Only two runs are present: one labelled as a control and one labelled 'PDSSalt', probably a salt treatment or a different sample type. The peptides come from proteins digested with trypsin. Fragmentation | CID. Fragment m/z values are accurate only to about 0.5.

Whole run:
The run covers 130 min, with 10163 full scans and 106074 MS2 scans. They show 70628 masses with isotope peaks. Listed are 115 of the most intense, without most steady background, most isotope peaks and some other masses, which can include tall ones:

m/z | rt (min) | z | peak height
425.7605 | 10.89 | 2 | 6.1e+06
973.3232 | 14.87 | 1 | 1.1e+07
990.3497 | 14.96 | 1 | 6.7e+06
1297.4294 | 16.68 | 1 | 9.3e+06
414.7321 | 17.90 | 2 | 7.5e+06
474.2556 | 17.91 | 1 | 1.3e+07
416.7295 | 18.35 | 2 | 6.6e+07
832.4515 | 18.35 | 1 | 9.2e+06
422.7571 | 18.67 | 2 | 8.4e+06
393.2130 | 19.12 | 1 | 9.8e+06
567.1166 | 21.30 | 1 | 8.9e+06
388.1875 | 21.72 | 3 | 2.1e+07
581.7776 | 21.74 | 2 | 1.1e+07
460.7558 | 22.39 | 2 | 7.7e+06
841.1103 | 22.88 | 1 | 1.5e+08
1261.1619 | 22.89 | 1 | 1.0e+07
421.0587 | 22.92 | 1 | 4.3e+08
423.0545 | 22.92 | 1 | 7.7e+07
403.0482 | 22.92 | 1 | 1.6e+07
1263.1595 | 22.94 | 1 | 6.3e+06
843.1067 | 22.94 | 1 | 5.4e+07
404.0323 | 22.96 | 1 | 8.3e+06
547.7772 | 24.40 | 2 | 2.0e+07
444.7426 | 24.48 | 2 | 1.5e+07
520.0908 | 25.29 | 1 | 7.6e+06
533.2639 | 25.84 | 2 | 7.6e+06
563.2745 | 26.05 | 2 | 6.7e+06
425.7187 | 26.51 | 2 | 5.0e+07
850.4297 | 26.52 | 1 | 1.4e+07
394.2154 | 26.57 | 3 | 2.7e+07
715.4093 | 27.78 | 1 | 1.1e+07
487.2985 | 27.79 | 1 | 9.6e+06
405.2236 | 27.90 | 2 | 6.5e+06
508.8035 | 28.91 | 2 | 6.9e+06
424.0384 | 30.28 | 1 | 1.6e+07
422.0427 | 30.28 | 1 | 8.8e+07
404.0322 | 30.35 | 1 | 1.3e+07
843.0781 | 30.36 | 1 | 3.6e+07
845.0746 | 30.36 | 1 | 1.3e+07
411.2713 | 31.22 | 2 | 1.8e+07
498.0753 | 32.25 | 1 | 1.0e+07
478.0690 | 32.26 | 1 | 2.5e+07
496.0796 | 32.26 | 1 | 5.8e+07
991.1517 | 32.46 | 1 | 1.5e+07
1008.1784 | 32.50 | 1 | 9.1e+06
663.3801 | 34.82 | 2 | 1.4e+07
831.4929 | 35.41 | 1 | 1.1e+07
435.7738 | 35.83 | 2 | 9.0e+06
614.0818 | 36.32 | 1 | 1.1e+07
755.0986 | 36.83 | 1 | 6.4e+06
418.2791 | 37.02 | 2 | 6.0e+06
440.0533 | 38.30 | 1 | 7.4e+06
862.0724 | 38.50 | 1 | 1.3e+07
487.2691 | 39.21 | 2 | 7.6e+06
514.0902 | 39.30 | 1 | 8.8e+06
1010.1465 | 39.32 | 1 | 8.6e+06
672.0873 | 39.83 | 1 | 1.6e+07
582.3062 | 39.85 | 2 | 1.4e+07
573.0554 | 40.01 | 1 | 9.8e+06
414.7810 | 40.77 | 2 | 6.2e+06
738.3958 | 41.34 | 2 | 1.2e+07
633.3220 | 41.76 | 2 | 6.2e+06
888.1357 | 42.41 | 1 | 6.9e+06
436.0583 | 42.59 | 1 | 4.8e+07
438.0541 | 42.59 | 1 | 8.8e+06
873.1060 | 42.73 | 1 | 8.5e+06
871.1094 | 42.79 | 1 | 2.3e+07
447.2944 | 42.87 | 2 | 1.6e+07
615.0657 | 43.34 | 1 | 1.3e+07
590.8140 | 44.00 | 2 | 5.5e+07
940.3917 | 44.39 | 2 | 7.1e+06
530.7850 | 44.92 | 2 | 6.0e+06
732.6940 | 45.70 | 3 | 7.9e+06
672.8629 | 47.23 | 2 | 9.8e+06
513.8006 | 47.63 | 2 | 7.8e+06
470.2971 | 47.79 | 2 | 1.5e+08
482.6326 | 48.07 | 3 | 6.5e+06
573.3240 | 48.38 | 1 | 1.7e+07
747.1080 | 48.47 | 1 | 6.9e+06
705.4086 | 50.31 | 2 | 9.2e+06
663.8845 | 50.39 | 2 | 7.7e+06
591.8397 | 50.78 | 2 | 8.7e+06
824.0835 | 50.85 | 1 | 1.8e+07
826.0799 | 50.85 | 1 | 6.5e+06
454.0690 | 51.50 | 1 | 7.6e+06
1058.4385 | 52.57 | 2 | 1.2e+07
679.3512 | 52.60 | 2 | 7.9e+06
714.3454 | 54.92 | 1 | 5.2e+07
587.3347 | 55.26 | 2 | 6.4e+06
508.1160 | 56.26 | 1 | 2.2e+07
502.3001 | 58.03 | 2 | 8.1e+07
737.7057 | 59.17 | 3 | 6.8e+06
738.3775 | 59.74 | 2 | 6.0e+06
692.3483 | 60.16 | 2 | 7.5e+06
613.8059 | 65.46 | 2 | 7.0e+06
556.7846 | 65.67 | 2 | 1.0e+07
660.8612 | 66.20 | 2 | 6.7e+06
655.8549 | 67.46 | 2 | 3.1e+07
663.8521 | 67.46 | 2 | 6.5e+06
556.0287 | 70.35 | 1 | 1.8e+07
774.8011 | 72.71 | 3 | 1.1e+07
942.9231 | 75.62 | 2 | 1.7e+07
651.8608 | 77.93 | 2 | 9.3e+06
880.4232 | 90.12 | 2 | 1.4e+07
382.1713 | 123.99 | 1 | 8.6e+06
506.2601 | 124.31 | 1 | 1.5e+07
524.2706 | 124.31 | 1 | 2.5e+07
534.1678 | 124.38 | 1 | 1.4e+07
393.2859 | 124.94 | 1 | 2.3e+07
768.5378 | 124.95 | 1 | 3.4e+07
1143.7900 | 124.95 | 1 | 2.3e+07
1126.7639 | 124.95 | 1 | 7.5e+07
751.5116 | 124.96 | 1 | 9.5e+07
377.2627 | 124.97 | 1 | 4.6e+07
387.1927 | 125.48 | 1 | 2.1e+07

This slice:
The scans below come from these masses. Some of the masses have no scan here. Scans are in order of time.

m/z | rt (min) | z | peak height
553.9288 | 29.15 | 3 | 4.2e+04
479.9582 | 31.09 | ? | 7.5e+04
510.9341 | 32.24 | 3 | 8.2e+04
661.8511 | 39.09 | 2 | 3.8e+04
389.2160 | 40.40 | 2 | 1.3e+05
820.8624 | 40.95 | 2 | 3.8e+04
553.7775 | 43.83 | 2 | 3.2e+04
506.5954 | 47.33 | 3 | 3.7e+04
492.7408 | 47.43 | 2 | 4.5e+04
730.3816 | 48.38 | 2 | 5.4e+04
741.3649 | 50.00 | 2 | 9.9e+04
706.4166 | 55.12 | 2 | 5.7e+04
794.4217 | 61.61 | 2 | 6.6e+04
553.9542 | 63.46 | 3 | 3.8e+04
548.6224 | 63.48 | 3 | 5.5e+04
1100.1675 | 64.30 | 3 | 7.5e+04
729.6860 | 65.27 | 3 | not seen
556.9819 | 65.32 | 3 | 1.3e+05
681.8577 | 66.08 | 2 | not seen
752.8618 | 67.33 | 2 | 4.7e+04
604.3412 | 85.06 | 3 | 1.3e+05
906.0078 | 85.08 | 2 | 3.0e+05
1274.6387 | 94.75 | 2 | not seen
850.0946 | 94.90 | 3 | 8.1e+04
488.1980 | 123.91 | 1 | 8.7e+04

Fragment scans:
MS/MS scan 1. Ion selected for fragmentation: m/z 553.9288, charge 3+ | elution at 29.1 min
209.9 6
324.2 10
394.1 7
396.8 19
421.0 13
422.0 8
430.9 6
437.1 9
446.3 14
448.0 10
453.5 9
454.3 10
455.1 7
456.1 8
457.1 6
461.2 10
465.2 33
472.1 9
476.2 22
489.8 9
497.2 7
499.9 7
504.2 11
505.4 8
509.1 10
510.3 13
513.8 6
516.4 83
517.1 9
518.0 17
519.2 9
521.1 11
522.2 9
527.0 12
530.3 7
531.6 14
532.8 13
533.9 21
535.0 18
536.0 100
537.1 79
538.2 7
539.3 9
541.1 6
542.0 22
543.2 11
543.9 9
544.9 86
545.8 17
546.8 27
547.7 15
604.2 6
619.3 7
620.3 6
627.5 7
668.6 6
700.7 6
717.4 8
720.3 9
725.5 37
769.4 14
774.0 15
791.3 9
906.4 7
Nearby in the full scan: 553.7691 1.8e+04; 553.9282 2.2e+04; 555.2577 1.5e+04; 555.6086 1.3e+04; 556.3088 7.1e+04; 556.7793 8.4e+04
Interpretation: LPGGGADSHVSYTQDR
Reliability: 90%
Peak labels:
516.4 → y15³⁺
725.5 → y14²⁺
465.2 → y13³⁺
546.8 → y9²⁺
396.8 → b9²⁺
774.0 → y15²⁺
769.4 → y6
489.8 → b11²⁺
668.6 → y12²⁺
604.2 → y10²⁺

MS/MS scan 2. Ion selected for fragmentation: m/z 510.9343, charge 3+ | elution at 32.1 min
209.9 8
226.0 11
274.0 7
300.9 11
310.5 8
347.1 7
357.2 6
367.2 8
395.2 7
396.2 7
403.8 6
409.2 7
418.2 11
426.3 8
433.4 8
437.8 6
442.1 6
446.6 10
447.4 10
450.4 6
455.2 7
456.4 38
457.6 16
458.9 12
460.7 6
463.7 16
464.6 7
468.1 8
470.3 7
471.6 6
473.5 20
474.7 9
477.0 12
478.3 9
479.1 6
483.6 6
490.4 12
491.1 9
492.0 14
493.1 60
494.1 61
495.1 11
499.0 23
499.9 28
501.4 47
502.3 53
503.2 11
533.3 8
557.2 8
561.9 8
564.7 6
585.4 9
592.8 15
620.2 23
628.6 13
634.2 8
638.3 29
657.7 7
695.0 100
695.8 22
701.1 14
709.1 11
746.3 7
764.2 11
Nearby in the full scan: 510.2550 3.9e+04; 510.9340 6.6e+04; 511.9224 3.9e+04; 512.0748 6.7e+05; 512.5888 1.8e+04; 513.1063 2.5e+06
Interpretation: AALSRPDSLSDATAR
Reliability: 99%
Peak labels:
695.0 → y13²⁺
456.4 → b9²⁺
638.3 → y12²⁺
499.9 → b10²⁺
620.2 → y6
463.7 → y13³⁺
592.8 → b12²⁺
418.2 → y4
533.3 → y5
468.1 → y9²⁺
367.2 → y7²⁺
557.2 → b11²⁺
347.1 → y3

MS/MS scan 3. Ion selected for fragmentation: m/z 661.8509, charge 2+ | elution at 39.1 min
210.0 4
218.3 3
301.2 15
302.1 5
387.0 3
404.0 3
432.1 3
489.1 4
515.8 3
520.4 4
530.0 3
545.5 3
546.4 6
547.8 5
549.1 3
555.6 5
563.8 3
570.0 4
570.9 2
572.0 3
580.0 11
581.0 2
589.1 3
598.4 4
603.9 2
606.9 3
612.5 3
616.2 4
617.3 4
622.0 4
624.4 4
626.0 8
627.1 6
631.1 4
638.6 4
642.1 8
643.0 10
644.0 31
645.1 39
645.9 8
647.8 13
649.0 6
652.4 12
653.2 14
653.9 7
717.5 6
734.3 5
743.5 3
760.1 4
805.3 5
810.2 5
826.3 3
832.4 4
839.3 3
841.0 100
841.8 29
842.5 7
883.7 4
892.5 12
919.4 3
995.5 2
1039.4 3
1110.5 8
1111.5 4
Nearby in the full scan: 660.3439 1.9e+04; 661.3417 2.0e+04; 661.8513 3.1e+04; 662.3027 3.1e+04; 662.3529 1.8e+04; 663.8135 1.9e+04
Interpretation: LVAFSASTGEAAAK
Reliability: 90%
Peak labels:
892.5 → y10
1110.5 → y12
546.4 → y6
805.3 → y9
734.3 → y8
1111.5 → y12 13C
1039.4 → y11
218.3 → y2

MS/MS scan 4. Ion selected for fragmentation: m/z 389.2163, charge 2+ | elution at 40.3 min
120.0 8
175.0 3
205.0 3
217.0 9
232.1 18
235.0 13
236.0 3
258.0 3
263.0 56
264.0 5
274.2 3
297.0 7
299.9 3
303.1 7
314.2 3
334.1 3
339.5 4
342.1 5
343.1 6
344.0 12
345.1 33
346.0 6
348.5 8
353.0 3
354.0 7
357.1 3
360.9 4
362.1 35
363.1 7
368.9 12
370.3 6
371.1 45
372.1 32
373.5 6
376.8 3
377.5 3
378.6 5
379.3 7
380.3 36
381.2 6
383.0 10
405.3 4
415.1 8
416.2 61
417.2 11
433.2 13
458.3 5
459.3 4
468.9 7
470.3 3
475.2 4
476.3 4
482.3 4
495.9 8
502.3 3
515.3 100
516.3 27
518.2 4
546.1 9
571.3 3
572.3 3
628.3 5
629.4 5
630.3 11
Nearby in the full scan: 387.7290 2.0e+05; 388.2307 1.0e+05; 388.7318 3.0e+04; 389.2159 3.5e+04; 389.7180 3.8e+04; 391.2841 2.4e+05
Interpretation: FDVALGR
Reliability: 98%
Peak labels:
515.3 → y5
416.2 → y4
263.0 → b2
380.3 → p-H2O²⁺
362.1 → b3
345.1 → y3
516.3 → y5 13C
232.1 → y2
433.2 → b4
235.0 → a2
344.0 → b3-H2O
630.3 → y6
417.2 → y4 13C
546.1 → b5
415.1 → b4-H2O
363.1 → b3 13C
334.1 → a3
175.0 → y1

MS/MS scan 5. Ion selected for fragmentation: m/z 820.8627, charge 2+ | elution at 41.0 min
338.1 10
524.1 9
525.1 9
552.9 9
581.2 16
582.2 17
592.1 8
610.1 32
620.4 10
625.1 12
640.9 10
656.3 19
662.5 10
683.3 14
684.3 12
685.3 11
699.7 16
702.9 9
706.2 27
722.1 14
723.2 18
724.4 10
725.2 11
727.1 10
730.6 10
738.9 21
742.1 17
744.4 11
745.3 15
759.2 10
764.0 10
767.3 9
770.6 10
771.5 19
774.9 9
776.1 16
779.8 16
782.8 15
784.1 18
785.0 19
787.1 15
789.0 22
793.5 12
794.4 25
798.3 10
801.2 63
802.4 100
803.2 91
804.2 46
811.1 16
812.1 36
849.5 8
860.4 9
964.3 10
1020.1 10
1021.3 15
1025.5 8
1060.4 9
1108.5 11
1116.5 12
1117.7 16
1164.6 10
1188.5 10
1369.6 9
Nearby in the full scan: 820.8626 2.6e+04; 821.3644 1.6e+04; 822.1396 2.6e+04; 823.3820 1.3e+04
Interpretation: SAISSSSGYGYGADYR
Reliability: 99%
Peak labels:
801.2 → y7
812.1 → p-H2O²⁺
581.2 → y5
1021.3 → y9
1108.5 → y10
744.4 → y6
964.3 → y8
620.4 → b7
1188.5 → b13
338.1 → y2
1060.4 → b11
524.1 → y4
1369.6 → y13

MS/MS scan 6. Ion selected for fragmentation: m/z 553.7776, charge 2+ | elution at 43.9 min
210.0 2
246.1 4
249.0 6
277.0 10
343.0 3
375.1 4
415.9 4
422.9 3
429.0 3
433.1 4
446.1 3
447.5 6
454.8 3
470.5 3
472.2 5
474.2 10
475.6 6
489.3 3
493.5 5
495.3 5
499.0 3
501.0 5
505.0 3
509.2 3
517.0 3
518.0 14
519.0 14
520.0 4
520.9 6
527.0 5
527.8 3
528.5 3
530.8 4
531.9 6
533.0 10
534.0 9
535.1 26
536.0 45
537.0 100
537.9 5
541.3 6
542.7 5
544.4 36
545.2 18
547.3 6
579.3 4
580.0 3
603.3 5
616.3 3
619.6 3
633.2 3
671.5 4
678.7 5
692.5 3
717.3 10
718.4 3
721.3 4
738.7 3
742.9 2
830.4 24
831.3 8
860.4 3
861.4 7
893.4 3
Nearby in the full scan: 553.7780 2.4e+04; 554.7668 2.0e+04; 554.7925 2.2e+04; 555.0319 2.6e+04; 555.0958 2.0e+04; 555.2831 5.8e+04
Interpretation: FELNEVEAR
Reliability: 99%
Peak labels:
544.4 → p-H2O²⁺
830.4 → y7
277.0 → b2
474.2 → y4
717.3 → y6
831.3 → y7 13C
861.4 → b7
249.0 → a2
603.3 → y5
375.1 → y3
246.1 → y2
633.2 → b5
616.3 → b5-NH3
718.4 → y6 13C

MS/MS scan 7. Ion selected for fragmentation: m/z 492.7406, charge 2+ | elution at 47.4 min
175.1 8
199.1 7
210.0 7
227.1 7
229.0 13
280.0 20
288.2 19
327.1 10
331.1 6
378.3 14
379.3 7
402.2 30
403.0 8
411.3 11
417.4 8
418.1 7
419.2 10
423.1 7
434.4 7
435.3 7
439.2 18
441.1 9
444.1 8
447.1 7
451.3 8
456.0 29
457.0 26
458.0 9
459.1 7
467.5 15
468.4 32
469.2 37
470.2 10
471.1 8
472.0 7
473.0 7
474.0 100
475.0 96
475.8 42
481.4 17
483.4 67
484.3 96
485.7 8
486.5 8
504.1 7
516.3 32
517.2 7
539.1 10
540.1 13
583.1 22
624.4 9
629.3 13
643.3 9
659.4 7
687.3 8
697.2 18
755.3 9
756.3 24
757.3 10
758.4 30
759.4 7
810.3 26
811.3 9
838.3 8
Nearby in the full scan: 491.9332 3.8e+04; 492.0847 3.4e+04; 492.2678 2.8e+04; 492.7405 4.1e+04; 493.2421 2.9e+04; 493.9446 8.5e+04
Interpretation: (pyro)-QDELNNLR
Reliability: 99%
Peak labels:
483.4 → p-H2O²⁺
469.2 → b4
516.3 → y4
402.2 → y3
758.4 → y6
810.3 → b7
583.1 → b5
288.2 → y2
697.2 → b6
629.3 → y5
470.2 → b4 13C
441.1 → a4
811.3 → b7 13C
403.0 → y3 13C
175.1 → y1
517.2 → y4 13C
210.0 → b2-NH3
227.1 → b2
199.1 → a2
759.4 → y6 13C

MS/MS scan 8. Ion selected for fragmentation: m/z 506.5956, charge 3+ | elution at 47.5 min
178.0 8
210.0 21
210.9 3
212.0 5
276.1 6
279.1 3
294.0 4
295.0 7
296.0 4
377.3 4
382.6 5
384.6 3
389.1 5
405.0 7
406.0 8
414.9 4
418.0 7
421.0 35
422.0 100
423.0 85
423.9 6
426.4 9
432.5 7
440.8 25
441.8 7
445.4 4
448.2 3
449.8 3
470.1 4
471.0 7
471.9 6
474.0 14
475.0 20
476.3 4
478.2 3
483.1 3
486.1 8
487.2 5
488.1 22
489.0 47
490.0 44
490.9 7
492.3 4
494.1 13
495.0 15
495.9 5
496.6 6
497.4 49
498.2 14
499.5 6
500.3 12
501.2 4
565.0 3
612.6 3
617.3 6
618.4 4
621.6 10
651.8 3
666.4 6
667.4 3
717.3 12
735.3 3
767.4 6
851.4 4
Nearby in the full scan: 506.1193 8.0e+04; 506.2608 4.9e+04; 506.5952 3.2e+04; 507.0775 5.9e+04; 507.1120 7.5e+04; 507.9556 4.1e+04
Interpretation: none found

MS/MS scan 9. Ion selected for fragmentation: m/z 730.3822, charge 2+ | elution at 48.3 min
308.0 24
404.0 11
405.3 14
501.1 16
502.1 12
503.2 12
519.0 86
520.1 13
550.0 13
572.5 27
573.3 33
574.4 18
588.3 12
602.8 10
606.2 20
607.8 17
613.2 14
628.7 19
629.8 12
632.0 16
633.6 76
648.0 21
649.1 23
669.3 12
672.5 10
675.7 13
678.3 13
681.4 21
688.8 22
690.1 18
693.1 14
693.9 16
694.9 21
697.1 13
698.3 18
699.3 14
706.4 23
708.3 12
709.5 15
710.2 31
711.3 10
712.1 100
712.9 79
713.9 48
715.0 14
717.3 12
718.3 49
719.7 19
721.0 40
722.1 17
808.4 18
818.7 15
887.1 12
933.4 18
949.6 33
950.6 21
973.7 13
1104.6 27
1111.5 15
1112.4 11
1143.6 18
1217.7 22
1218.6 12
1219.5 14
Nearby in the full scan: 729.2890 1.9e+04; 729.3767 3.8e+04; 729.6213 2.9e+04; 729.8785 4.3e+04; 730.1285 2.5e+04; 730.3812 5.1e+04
Interpretation: NQIEQIQSGIAMK
Reliability: 90%
Close rivals: NQIEQLQSGIAMK (5%)
Peak labels (best match):
519.0 → y5
721.0 → p-H2O²⁺
1104.6 → y10
1217.7 → y11
606.2 → y6
1111.5 → b10
613.2 → b5
520.1 → y5 13C
717.3 → y7-NH3
588.3 → y6-H2O
708.3 → b6-H2O
1218.6 → y11 13C
1112.4 → b10 13C

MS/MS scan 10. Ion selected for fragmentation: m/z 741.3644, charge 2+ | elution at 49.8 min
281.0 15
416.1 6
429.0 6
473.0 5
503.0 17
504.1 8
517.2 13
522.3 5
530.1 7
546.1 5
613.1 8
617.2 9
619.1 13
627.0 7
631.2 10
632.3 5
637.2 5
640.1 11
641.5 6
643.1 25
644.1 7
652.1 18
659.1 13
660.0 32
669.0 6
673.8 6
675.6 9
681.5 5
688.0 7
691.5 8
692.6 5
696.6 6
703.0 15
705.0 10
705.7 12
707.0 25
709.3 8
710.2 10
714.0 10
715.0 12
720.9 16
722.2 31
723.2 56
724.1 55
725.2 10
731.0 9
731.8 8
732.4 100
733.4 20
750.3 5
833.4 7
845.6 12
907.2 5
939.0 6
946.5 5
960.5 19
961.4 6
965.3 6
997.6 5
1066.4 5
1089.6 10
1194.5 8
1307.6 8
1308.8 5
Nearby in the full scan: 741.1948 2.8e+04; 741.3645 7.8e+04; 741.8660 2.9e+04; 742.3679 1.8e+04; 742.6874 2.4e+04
Interpretation: SGTFEDITNTQIR
Reliability: 99%
Peak labels:
960.5 → y8
517.2 → y4
619.1 → y10²⁺ or b6-H2O
845.6 → y7
1089.6 → y9
631.2 → y5
1194.5 → b11
1307.6 → b12
833.4 → b8-H2O
965.3 → b9
961.4 → y8 13C
416.1 → y3
750.3 → b7
1066.4 → b10
522.3 → b5
632.3 → y5 13C
637.2 → b6

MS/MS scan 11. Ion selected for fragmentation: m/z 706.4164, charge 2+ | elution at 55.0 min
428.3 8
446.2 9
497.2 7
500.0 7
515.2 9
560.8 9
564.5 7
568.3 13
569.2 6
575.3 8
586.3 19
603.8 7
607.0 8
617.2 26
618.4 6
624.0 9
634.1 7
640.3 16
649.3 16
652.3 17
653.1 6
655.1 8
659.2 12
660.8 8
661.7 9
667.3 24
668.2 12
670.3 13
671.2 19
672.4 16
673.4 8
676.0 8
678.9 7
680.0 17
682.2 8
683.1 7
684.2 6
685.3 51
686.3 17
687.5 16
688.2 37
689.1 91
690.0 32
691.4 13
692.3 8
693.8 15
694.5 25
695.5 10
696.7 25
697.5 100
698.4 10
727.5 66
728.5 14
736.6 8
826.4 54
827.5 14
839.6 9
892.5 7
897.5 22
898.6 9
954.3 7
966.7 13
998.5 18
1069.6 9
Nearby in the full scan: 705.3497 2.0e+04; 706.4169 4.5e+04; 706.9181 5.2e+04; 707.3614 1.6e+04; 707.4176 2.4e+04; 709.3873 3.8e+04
Interpretation: SALAATAVPAIVTAR
Reliability: 90%
Peak labels:
697.5 → p-H2O²⁺
727.5 → y7
826.4 → y8
685.3 → b8
667.3 → b8-H2O
897.5 → y9
586.3 → b7
998.5 → y10
686.3 → b8 13C
827.5 → y8 13C
728.5 → y7 13C
568.3 → b7-H2O
668.2 → b8-H2O 13C
1069.6 → y11
515.2 → b6
898.6 → y9 13C
446.2 → y4
497.2 → b6-H2O
569.2 → b7-H2O 13C

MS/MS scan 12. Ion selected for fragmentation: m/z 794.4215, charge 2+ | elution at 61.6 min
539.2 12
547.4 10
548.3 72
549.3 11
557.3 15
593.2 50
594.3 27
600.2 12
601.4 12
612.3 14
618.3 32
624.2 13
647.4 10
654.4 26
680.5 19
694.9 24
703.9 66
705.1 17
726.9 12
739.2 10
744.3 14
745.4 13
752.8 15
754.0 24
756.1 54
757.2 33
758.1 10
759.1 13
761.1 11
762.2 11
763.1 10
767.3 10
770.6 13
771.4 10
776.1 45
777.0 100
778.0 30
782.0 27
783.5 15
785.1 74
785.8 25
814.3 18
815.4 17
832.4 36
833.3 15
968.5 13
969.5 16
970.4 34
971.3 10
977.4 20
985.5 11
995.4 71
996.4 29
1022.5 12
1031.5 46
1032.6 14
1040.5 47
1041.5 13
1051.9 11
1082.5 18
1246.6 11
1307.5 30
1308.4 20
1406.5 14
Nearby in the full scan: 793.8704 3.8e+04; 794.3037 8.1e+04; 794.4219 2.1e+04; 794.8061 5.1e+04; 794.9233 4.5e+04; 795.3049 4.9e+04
Interpretation: DIIAGSPDTAVPLYR
Reliability: 90%
Peak labels:
785.1 → p-H2O²⁺
548.3 → y4
1040.5 → b11
1031.5 → y9
654.4 → b7
680.5 → y13²⁺
557.3 → b6
1032.6 → y9 13C
1041.5 → b11 13C
539.2 → b6-H2O
1022.5 → b11-H2O
549.3 → y4 13C
1246.6 → y12
647.4 → y5

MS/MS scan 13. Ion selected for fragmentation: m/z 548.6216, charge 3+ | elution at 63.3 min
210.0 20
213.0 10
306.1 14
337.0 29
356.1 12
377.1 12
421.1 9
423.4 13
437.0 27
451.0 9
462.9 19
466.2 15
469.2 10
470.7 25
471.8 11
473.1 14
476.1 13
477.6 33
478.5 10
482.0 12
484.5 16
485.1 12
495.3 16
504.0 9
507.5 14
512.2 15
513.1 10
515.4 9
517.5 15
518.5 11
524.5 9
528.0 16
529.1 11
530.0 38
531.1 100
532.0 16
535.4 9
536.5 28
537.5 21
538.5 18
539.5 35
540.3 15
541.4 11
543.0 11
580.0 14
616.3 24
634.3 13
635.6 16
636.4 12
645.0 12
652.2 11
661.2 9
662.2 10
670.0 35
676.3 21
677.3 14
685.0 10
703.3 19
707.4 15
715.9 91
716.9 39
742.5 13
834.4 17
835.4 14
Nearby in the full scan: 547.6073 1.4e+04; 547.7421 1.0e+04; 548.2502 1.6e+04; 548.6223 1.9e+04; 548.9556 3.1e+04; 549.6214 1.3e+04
Interpretation: AANVLAAANTAAEVAMR
Reliability: 90%
Peak labels:
670.0 → b15²⁺
676.3 → y6
517.5 → y10²⁺
306.1 → y2
634.3 → b14²⁺
645.0 → y13²⁺
482.0 → y9²⁺
377.1 → y3
356.1 → b4
469.2 → b5

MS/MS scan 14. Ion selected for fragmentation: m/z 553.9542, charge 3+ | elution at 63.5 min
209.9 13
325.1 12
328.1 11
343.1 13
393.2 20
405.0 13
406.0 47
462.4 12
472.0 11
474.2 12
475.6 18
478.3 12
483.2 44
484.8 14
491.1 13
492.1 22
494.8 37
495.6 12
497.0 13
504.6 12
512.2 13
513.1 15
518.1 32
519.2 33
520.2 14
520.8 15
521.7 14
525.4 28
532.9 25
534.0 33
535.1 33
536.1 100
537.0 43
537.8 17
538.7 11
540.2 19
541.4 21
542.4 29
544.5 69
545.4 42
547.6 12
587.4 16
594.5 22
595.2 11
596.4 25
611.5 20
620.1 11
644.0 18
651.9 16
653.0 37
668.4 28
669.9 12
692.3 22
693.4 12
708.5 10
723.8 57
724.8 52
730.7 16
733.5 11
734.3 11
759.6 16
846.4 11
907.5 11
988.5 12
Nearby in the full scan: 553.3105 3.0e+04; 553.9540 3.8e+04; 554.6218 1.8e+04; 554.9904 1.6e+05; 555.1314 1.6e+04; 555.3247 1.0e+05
Relative to scan 13, this peptide measures about 16.00 Da heavier. The peaks in common include that scan's b15²⁺. Shifted by that mass, divided by the ion's charge: scan 13's y3 to 393.2, y6 to 692.3, y10²⁺ to 525.4, y13²⁺ to 653.0.
Interpretation: AANVLAAANTAAEVAM(ox)R
Reliability: 99%
Peak labels:
653.0 → y13²⁺
525.4 → y10²⁺
596.4 → y12²⁺
692.3 → y6
492.1 → y4
611.5 → b7
393.2 → y3
540.2 → b6
759.6 → y15²⁺
484.8 → b11²⁺
693.4 → y6 13C
669.9 → b15²⁺

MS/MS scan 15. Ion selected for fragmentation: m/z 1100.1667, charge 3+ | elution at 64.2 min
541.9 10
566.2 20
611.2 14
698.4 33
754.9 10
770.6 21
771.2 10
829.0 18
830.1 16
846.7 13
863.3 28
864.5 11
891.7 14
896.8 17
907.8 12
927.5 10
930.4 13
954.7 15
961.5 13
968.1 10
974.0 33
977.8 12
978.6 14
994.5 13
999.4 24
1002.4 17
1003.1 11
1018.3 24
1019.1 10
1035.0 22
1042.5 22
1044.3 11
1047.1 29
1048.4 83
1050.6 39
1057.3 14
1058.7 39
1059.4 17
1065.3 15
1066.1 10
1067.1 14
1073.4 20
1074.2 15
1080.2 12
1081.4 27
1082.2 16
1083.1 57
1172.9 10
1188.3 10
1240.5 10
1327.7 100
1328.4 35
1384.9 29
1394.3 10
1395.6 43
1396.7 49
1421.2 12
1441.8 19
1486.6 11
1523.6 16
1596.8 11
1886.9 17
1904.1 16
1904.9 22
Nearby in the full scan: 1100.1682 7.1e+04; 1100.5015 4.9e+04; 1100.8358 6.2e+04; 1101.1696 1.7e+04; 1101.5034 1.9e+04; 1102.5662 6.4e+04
Interpretation: VGPYNNPQETYNYYSLPFC(cam)QPAENPAHK
Reliability: 90%
Peak labels:
1327.7 → y22²⁺
1048.4 → y26³⁺
1395.6 → y12
698.4 → y12²⁺
1384.9 → y23²⁺
863.3 → y8
1018.3 → y17²⁺
999.4 → b9
566.2 → y5
1441.8 → y24²⁺
1523.6 → b13-NH3 or y25²⁺
961.5 → y16²⁺ or y24³⁺
864.5 → y8 13C
754.9 → y13²⁺

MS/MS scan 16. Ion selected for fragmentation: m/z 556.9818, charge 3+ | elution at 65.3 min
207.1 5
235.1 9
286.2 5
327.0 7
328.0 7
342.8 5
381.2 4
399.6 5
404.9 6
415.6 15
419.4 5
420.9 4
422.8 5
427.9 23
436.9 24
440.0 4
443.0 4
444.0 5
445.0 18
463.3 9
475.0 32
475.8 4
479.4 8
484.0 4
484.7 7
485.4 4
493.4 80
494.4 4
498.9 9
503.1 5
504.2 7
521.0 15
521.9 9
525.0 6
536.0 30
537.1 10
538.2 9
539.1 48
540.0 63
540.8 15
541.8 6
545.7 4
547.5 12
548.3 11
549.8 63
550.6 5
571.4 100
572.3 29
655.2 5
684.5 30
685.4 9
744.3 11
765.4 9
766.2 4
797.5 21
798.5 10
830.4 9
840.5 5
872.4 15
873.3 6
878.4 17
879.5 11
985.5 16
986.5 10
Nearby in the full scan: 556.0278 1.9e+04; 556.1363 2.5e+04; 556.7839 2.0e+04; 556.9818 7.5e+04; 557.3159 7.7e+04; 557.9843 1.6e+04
Interpretation: SFDHSVAQIIPLTLK
Reliability: 99%
Peak labels:
571.4 → y5
493.4 → b9²⁺
549.8 → b10²⁺
684.5 → y6
572.3 → y5 13C
436.9 → b8²⁺
427.9 → b8-H2O²⁺
797.5 → y7
985.5 → b9
872.4 → b8
744.3 → b7
986.5 → b9 13C
798.5 → y7 13C
685.4 → y6 13C
235.1 → b2
463.3 → y8²⁺
498.9 → y9²⁺
873.3 → b8 13C
342.8 → y6²⁺
207.1 → a2
286.2 → y5²⁺

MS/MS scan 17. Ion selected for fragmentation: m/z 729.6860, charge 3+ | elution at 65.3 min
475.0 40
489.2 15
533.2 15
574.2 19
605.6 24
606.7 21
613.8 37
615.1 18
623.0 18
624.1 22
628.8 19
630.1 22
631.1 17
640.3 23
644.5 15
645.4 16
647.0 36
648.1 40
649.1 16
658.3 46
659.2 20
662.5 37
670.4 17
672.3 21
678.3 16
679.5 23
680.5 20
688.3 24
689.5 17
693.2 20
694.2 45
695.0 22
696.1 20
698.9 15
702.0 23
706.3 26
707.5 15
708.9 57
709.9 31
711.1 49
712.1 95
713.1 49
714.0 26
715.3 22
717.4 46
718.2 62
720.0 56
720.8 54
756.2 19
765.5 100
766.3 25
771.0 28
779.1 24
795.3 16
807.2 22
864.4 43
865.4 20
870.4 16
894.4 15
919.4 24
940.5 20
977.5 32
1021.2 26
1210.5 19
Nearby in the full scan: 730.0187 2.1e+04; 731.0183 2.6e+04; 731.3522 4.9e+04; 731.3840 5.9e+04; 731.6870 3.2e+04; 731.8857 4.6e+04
Interpretation: EVASGTIPDPGWIEDSGEVTK
Reliability: 90%
Peak labels:
765.5 → y14²⁺
658.3 → b7
864.4 → y8
662.5 → b13²⁺
977.5 → y9
640.3 → b7-H2O
865.4 → y8 13C
659.2 → b7 13C
1210.5 → b12
870.4 → b9
533.2 → y5

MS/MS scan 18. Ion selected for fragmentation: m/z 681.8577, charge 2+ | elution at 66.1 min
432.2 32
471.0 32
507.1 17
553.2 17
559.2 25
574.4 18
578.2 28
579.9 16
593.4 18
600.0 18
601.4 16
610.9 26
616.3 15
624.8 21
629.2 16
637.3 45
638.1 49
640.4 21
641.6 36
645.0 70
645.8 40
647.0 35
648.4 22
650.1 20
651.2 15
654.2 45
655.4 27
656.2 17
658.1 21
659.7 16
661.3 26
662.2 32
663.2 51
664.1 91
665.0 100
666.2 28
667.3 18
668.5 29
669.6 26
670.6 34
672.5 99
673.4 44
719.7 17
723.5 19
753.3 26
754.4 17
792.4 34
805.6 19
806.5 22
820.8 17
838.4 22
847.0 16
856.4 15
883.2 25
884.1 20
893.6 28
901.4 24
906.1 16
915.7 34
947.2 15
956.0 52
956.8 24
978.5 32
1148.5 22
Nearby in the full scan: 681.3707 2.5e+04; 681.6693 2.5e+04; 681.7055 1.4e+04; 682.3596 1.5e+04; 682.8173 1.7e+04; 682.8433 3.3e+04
Interpretation: TLGLWDVAC(cam)TVK
Reliability: 90%
Peak labels:
792.4 → y7
978.5 → y8
578.2 → y5
1148.5 → y10
838.4 → b8-H2O
553.2 → b5-H2O
507.1 → y4
856.4 → b8

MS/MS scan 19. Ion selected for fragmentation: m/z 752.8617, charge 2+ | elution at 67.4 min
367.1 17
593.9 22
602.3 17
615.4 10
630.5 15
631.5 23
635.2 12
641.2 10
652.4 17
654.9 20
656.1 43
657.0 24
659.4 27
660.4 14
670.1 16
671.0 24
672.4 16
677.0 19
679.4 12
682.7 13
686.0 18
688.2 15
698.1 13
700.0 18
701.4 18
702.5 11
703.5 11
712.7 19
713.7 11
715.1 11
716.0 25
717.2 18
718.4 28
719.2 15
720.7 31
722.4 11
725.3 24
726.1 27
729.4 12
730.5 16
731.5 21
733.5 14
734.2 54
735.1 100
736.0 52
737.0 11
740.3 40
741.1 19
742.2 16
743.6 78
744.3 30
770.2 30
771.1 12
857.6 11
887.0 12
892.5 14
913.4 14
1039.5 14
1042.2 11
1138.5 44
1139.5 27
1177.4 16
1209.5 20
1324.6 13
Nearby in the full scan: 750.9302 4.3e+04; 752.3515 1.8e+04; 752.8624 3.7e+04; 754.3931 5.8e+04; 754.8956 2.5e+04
Interpretation: ITIDPDDPTAVANY
Reliability: 60%
Peak labels:
735.1 → y7
743.6 → p-H2O²⁺
736.0 → y7 13C
1138.5 → b11
770.2 → b7
1139.5 → b11 13C
1209.5 → b12
717.2 → y7-H2O
367.1 → y3
1177.4 → y11
1039.5 → b10
771.1 → b7 13C

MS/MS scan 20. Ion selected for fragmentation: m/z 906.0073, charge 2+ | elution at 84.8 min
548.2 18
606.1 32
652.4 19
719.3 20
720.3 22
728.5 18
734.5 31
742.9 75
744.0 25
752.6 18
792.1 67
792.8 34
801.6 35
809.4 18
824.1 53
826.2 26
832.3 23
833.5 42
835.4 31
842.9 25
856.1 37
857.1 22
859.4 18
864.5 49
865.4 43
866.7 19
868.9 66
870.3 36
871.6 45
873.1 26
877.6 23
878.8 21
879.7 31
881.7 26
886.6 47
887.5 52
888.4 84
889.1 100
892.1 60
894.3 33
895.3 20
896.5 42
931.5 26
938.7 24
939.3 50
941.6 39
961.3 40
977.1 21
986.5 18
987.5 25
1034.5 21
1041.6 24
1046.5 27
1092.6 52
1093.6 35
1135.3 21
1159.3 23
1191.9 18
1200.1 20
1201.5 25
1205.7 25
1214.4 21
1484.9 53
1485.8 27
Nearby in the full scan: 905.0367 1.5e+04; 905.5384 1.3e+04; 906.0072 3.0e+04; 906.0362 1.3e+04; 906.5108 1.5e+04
Interpretation: LNVPIDLTLLLNQC(cam)GK
Reliability: 99%
Peak labels:
742.9 → y13²⁺
1484.9 → y13
1092.6 → b10
1093.6 → b10 13C
792.8 → y14²⁺
606.1 → y5
1485.8 → y13 13C
1046.5 → y9
1205.7 → b11
832.3 → y7
719.3 → y6
652.4 → b6

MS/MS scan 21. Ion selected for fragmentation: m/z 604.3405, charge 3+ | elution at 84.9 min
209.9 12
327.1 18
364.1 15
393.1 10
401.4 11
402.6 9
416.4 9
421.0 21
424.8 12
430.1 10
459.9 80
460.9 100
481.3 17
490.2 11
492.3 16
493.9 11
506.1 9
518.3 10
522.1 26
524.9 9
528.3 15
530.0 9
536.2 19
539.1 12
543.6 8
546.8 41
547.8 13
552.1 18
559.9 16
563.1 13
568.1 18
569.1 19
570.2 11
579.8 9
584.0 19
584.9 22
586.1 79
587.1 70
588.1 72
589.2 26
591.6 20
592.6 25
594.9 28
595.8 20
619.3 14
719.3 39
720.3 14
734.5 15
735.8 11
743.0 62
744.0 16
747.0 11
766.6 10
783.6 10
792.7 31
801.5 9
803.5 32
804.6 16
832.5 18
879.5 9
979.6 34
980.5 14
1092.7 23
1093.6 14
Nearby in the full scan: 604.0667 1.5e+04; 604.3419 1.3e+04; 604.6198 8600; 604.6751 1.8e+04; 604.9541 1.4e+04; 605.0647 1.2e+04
The same neutral mass as scan 20, at another charge and at about the same time. Shared peaks include scan 20's b10, y6, y7, y13²⁺ and y14²⁺.
Interpretation: LNVPIDLTLLLNQC(cam)GK
Reliability: 90%
Peak labels:
588.1 → y5-H2O
743.0 → y13²⁺
546.8 → b10²⁺
719.3 → y6
979.6 → b9
792.7 → y14²⁺
589.2 → y5-H2O 13C
1092.7 → b10
832.5 → y7
327.1 → b3
492.3 → y4
364.1 → y3
980.5 → b9 13C
1093.6 → b10 13C
720.3 → y6 13C

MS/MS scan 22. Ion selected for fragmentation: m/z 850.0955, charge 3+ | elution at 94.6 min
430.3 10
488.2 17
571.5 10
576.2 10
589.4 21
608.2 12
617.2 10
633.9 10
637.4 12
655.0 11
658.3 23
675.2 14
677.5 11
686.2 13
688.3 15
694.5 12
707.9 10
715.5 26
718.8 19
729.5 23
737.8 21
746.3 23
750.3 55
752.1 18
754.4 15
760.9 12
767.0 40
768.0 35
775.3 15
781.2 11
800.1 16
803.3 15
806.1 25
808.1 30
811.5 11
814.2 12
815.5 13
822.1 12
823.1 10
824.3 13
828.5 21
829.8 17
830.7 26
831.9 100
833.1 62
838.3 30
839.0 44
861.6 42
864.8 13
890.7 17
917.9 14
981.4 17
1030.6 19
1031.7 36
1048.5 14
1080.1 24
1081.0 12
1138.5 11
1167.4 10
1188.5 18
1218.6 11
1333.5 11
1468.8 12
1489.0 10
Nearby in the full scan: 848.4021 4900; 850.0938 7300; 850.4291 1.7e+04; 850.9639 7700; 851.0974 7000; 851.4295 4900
Interpretation: ITDDFTGAGAVGEVC(cam)QVIGAVVDVR
Reliability: 90%
Peak labels:
750.3 → b7
715.5 → y7
828.5 → y8
488.2 → y4
981.4 → b20²⁺
1048.5 → b11
864.8 → y17²⁺
1333.5 → b14
811.5 → b16²⁺ or y8-NH3

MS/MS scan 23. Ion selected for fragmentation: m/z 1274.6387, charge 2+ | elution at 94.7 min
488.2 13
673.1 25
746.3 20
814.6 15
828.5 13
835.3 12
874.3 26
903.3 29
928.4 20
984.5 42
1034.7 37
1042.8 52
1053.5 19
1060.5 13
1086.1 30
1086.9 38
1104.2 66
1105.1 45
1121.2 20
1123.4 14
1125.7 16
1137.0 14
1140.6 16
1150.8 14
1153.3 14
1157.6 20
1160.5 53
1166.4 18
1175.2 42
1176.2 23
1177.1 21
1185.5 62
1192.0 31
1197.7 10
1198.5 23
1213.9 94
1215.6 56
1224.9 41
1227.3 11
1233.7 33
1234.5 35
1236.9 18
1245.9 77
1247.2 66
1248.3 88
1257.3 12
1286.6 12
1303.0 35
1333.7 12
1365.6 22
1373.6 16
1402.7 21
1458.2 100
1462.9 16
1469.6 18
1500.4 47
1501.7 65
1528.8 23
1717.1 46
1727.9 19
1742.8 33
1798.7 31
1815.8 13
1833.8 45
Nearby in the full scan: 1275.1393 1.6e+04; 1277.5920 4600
Interpretation: ITDDFTGAGAVGEVC(cam)QVIGAVVDVR
Reliability: 90%
Peak labels:
1215.6 → y11
1833.8 → b18
1234.5 → b13
1798.7 → y18
928.4 → y19²⁺
1727.9 → y17
1815.8 → b18-H2O
488.2 → y4
828.5 → y8

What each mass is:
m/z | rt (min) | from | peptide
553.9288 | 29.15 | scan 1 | LPGGGADSHVSYTQDR
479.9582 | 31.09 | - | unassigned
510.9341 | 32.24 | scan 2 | AALSRPDSLSDATAR
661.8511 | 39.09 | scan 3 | LVAFSASTGEAAAK
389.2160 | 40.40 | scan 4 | FDVALGR
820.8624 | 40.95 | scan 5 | SAISSSSGYGYGADYR
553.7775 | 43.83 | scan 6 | FELNEVEAR
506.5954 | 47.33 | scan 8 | unassigned
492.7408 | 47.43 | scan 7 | (pyro)-QDELNNLR
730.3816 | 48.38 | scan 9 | NQIEQIQSGIAMK
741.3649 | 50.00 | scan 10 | SGTFEDITNTQIR
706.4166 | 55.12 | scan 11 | SALAATAVPAIVTAR
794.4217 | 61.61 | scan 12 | DIIAGSPDTAVPLYR
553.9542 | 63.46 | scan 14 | AANVLAAANTAAEVAM(ox)R
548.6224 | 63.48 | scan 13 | AANVLAAANTAAEVAMR
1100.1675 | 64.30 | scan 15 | VGPYNNPQETYNYYSLPFC(cam)QPAENPAHK
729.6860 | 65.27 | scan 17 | EVASGTIPDPGWIEDSGEVTK
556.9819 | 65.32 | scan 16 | SFDHSVAQIIPLTLK
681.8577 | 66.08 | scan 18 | TLGLWDVAC(cam)TVK
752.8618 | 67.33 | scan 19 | ITIDPDDPTAVANY (uncertain)
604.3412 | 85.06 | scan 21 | LNVPIDLTLLLNQC(cam)GK
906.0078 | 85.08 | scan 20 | LNVPIDLTLLLNQC(cam)GK
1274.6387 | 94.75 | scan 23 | ITDDFTGAGAVGEVC(cam)QVIGAVVDVR
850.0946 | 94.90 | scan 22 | ITDDFTGAGAVGEVC(cam)QVIGAVVDVR
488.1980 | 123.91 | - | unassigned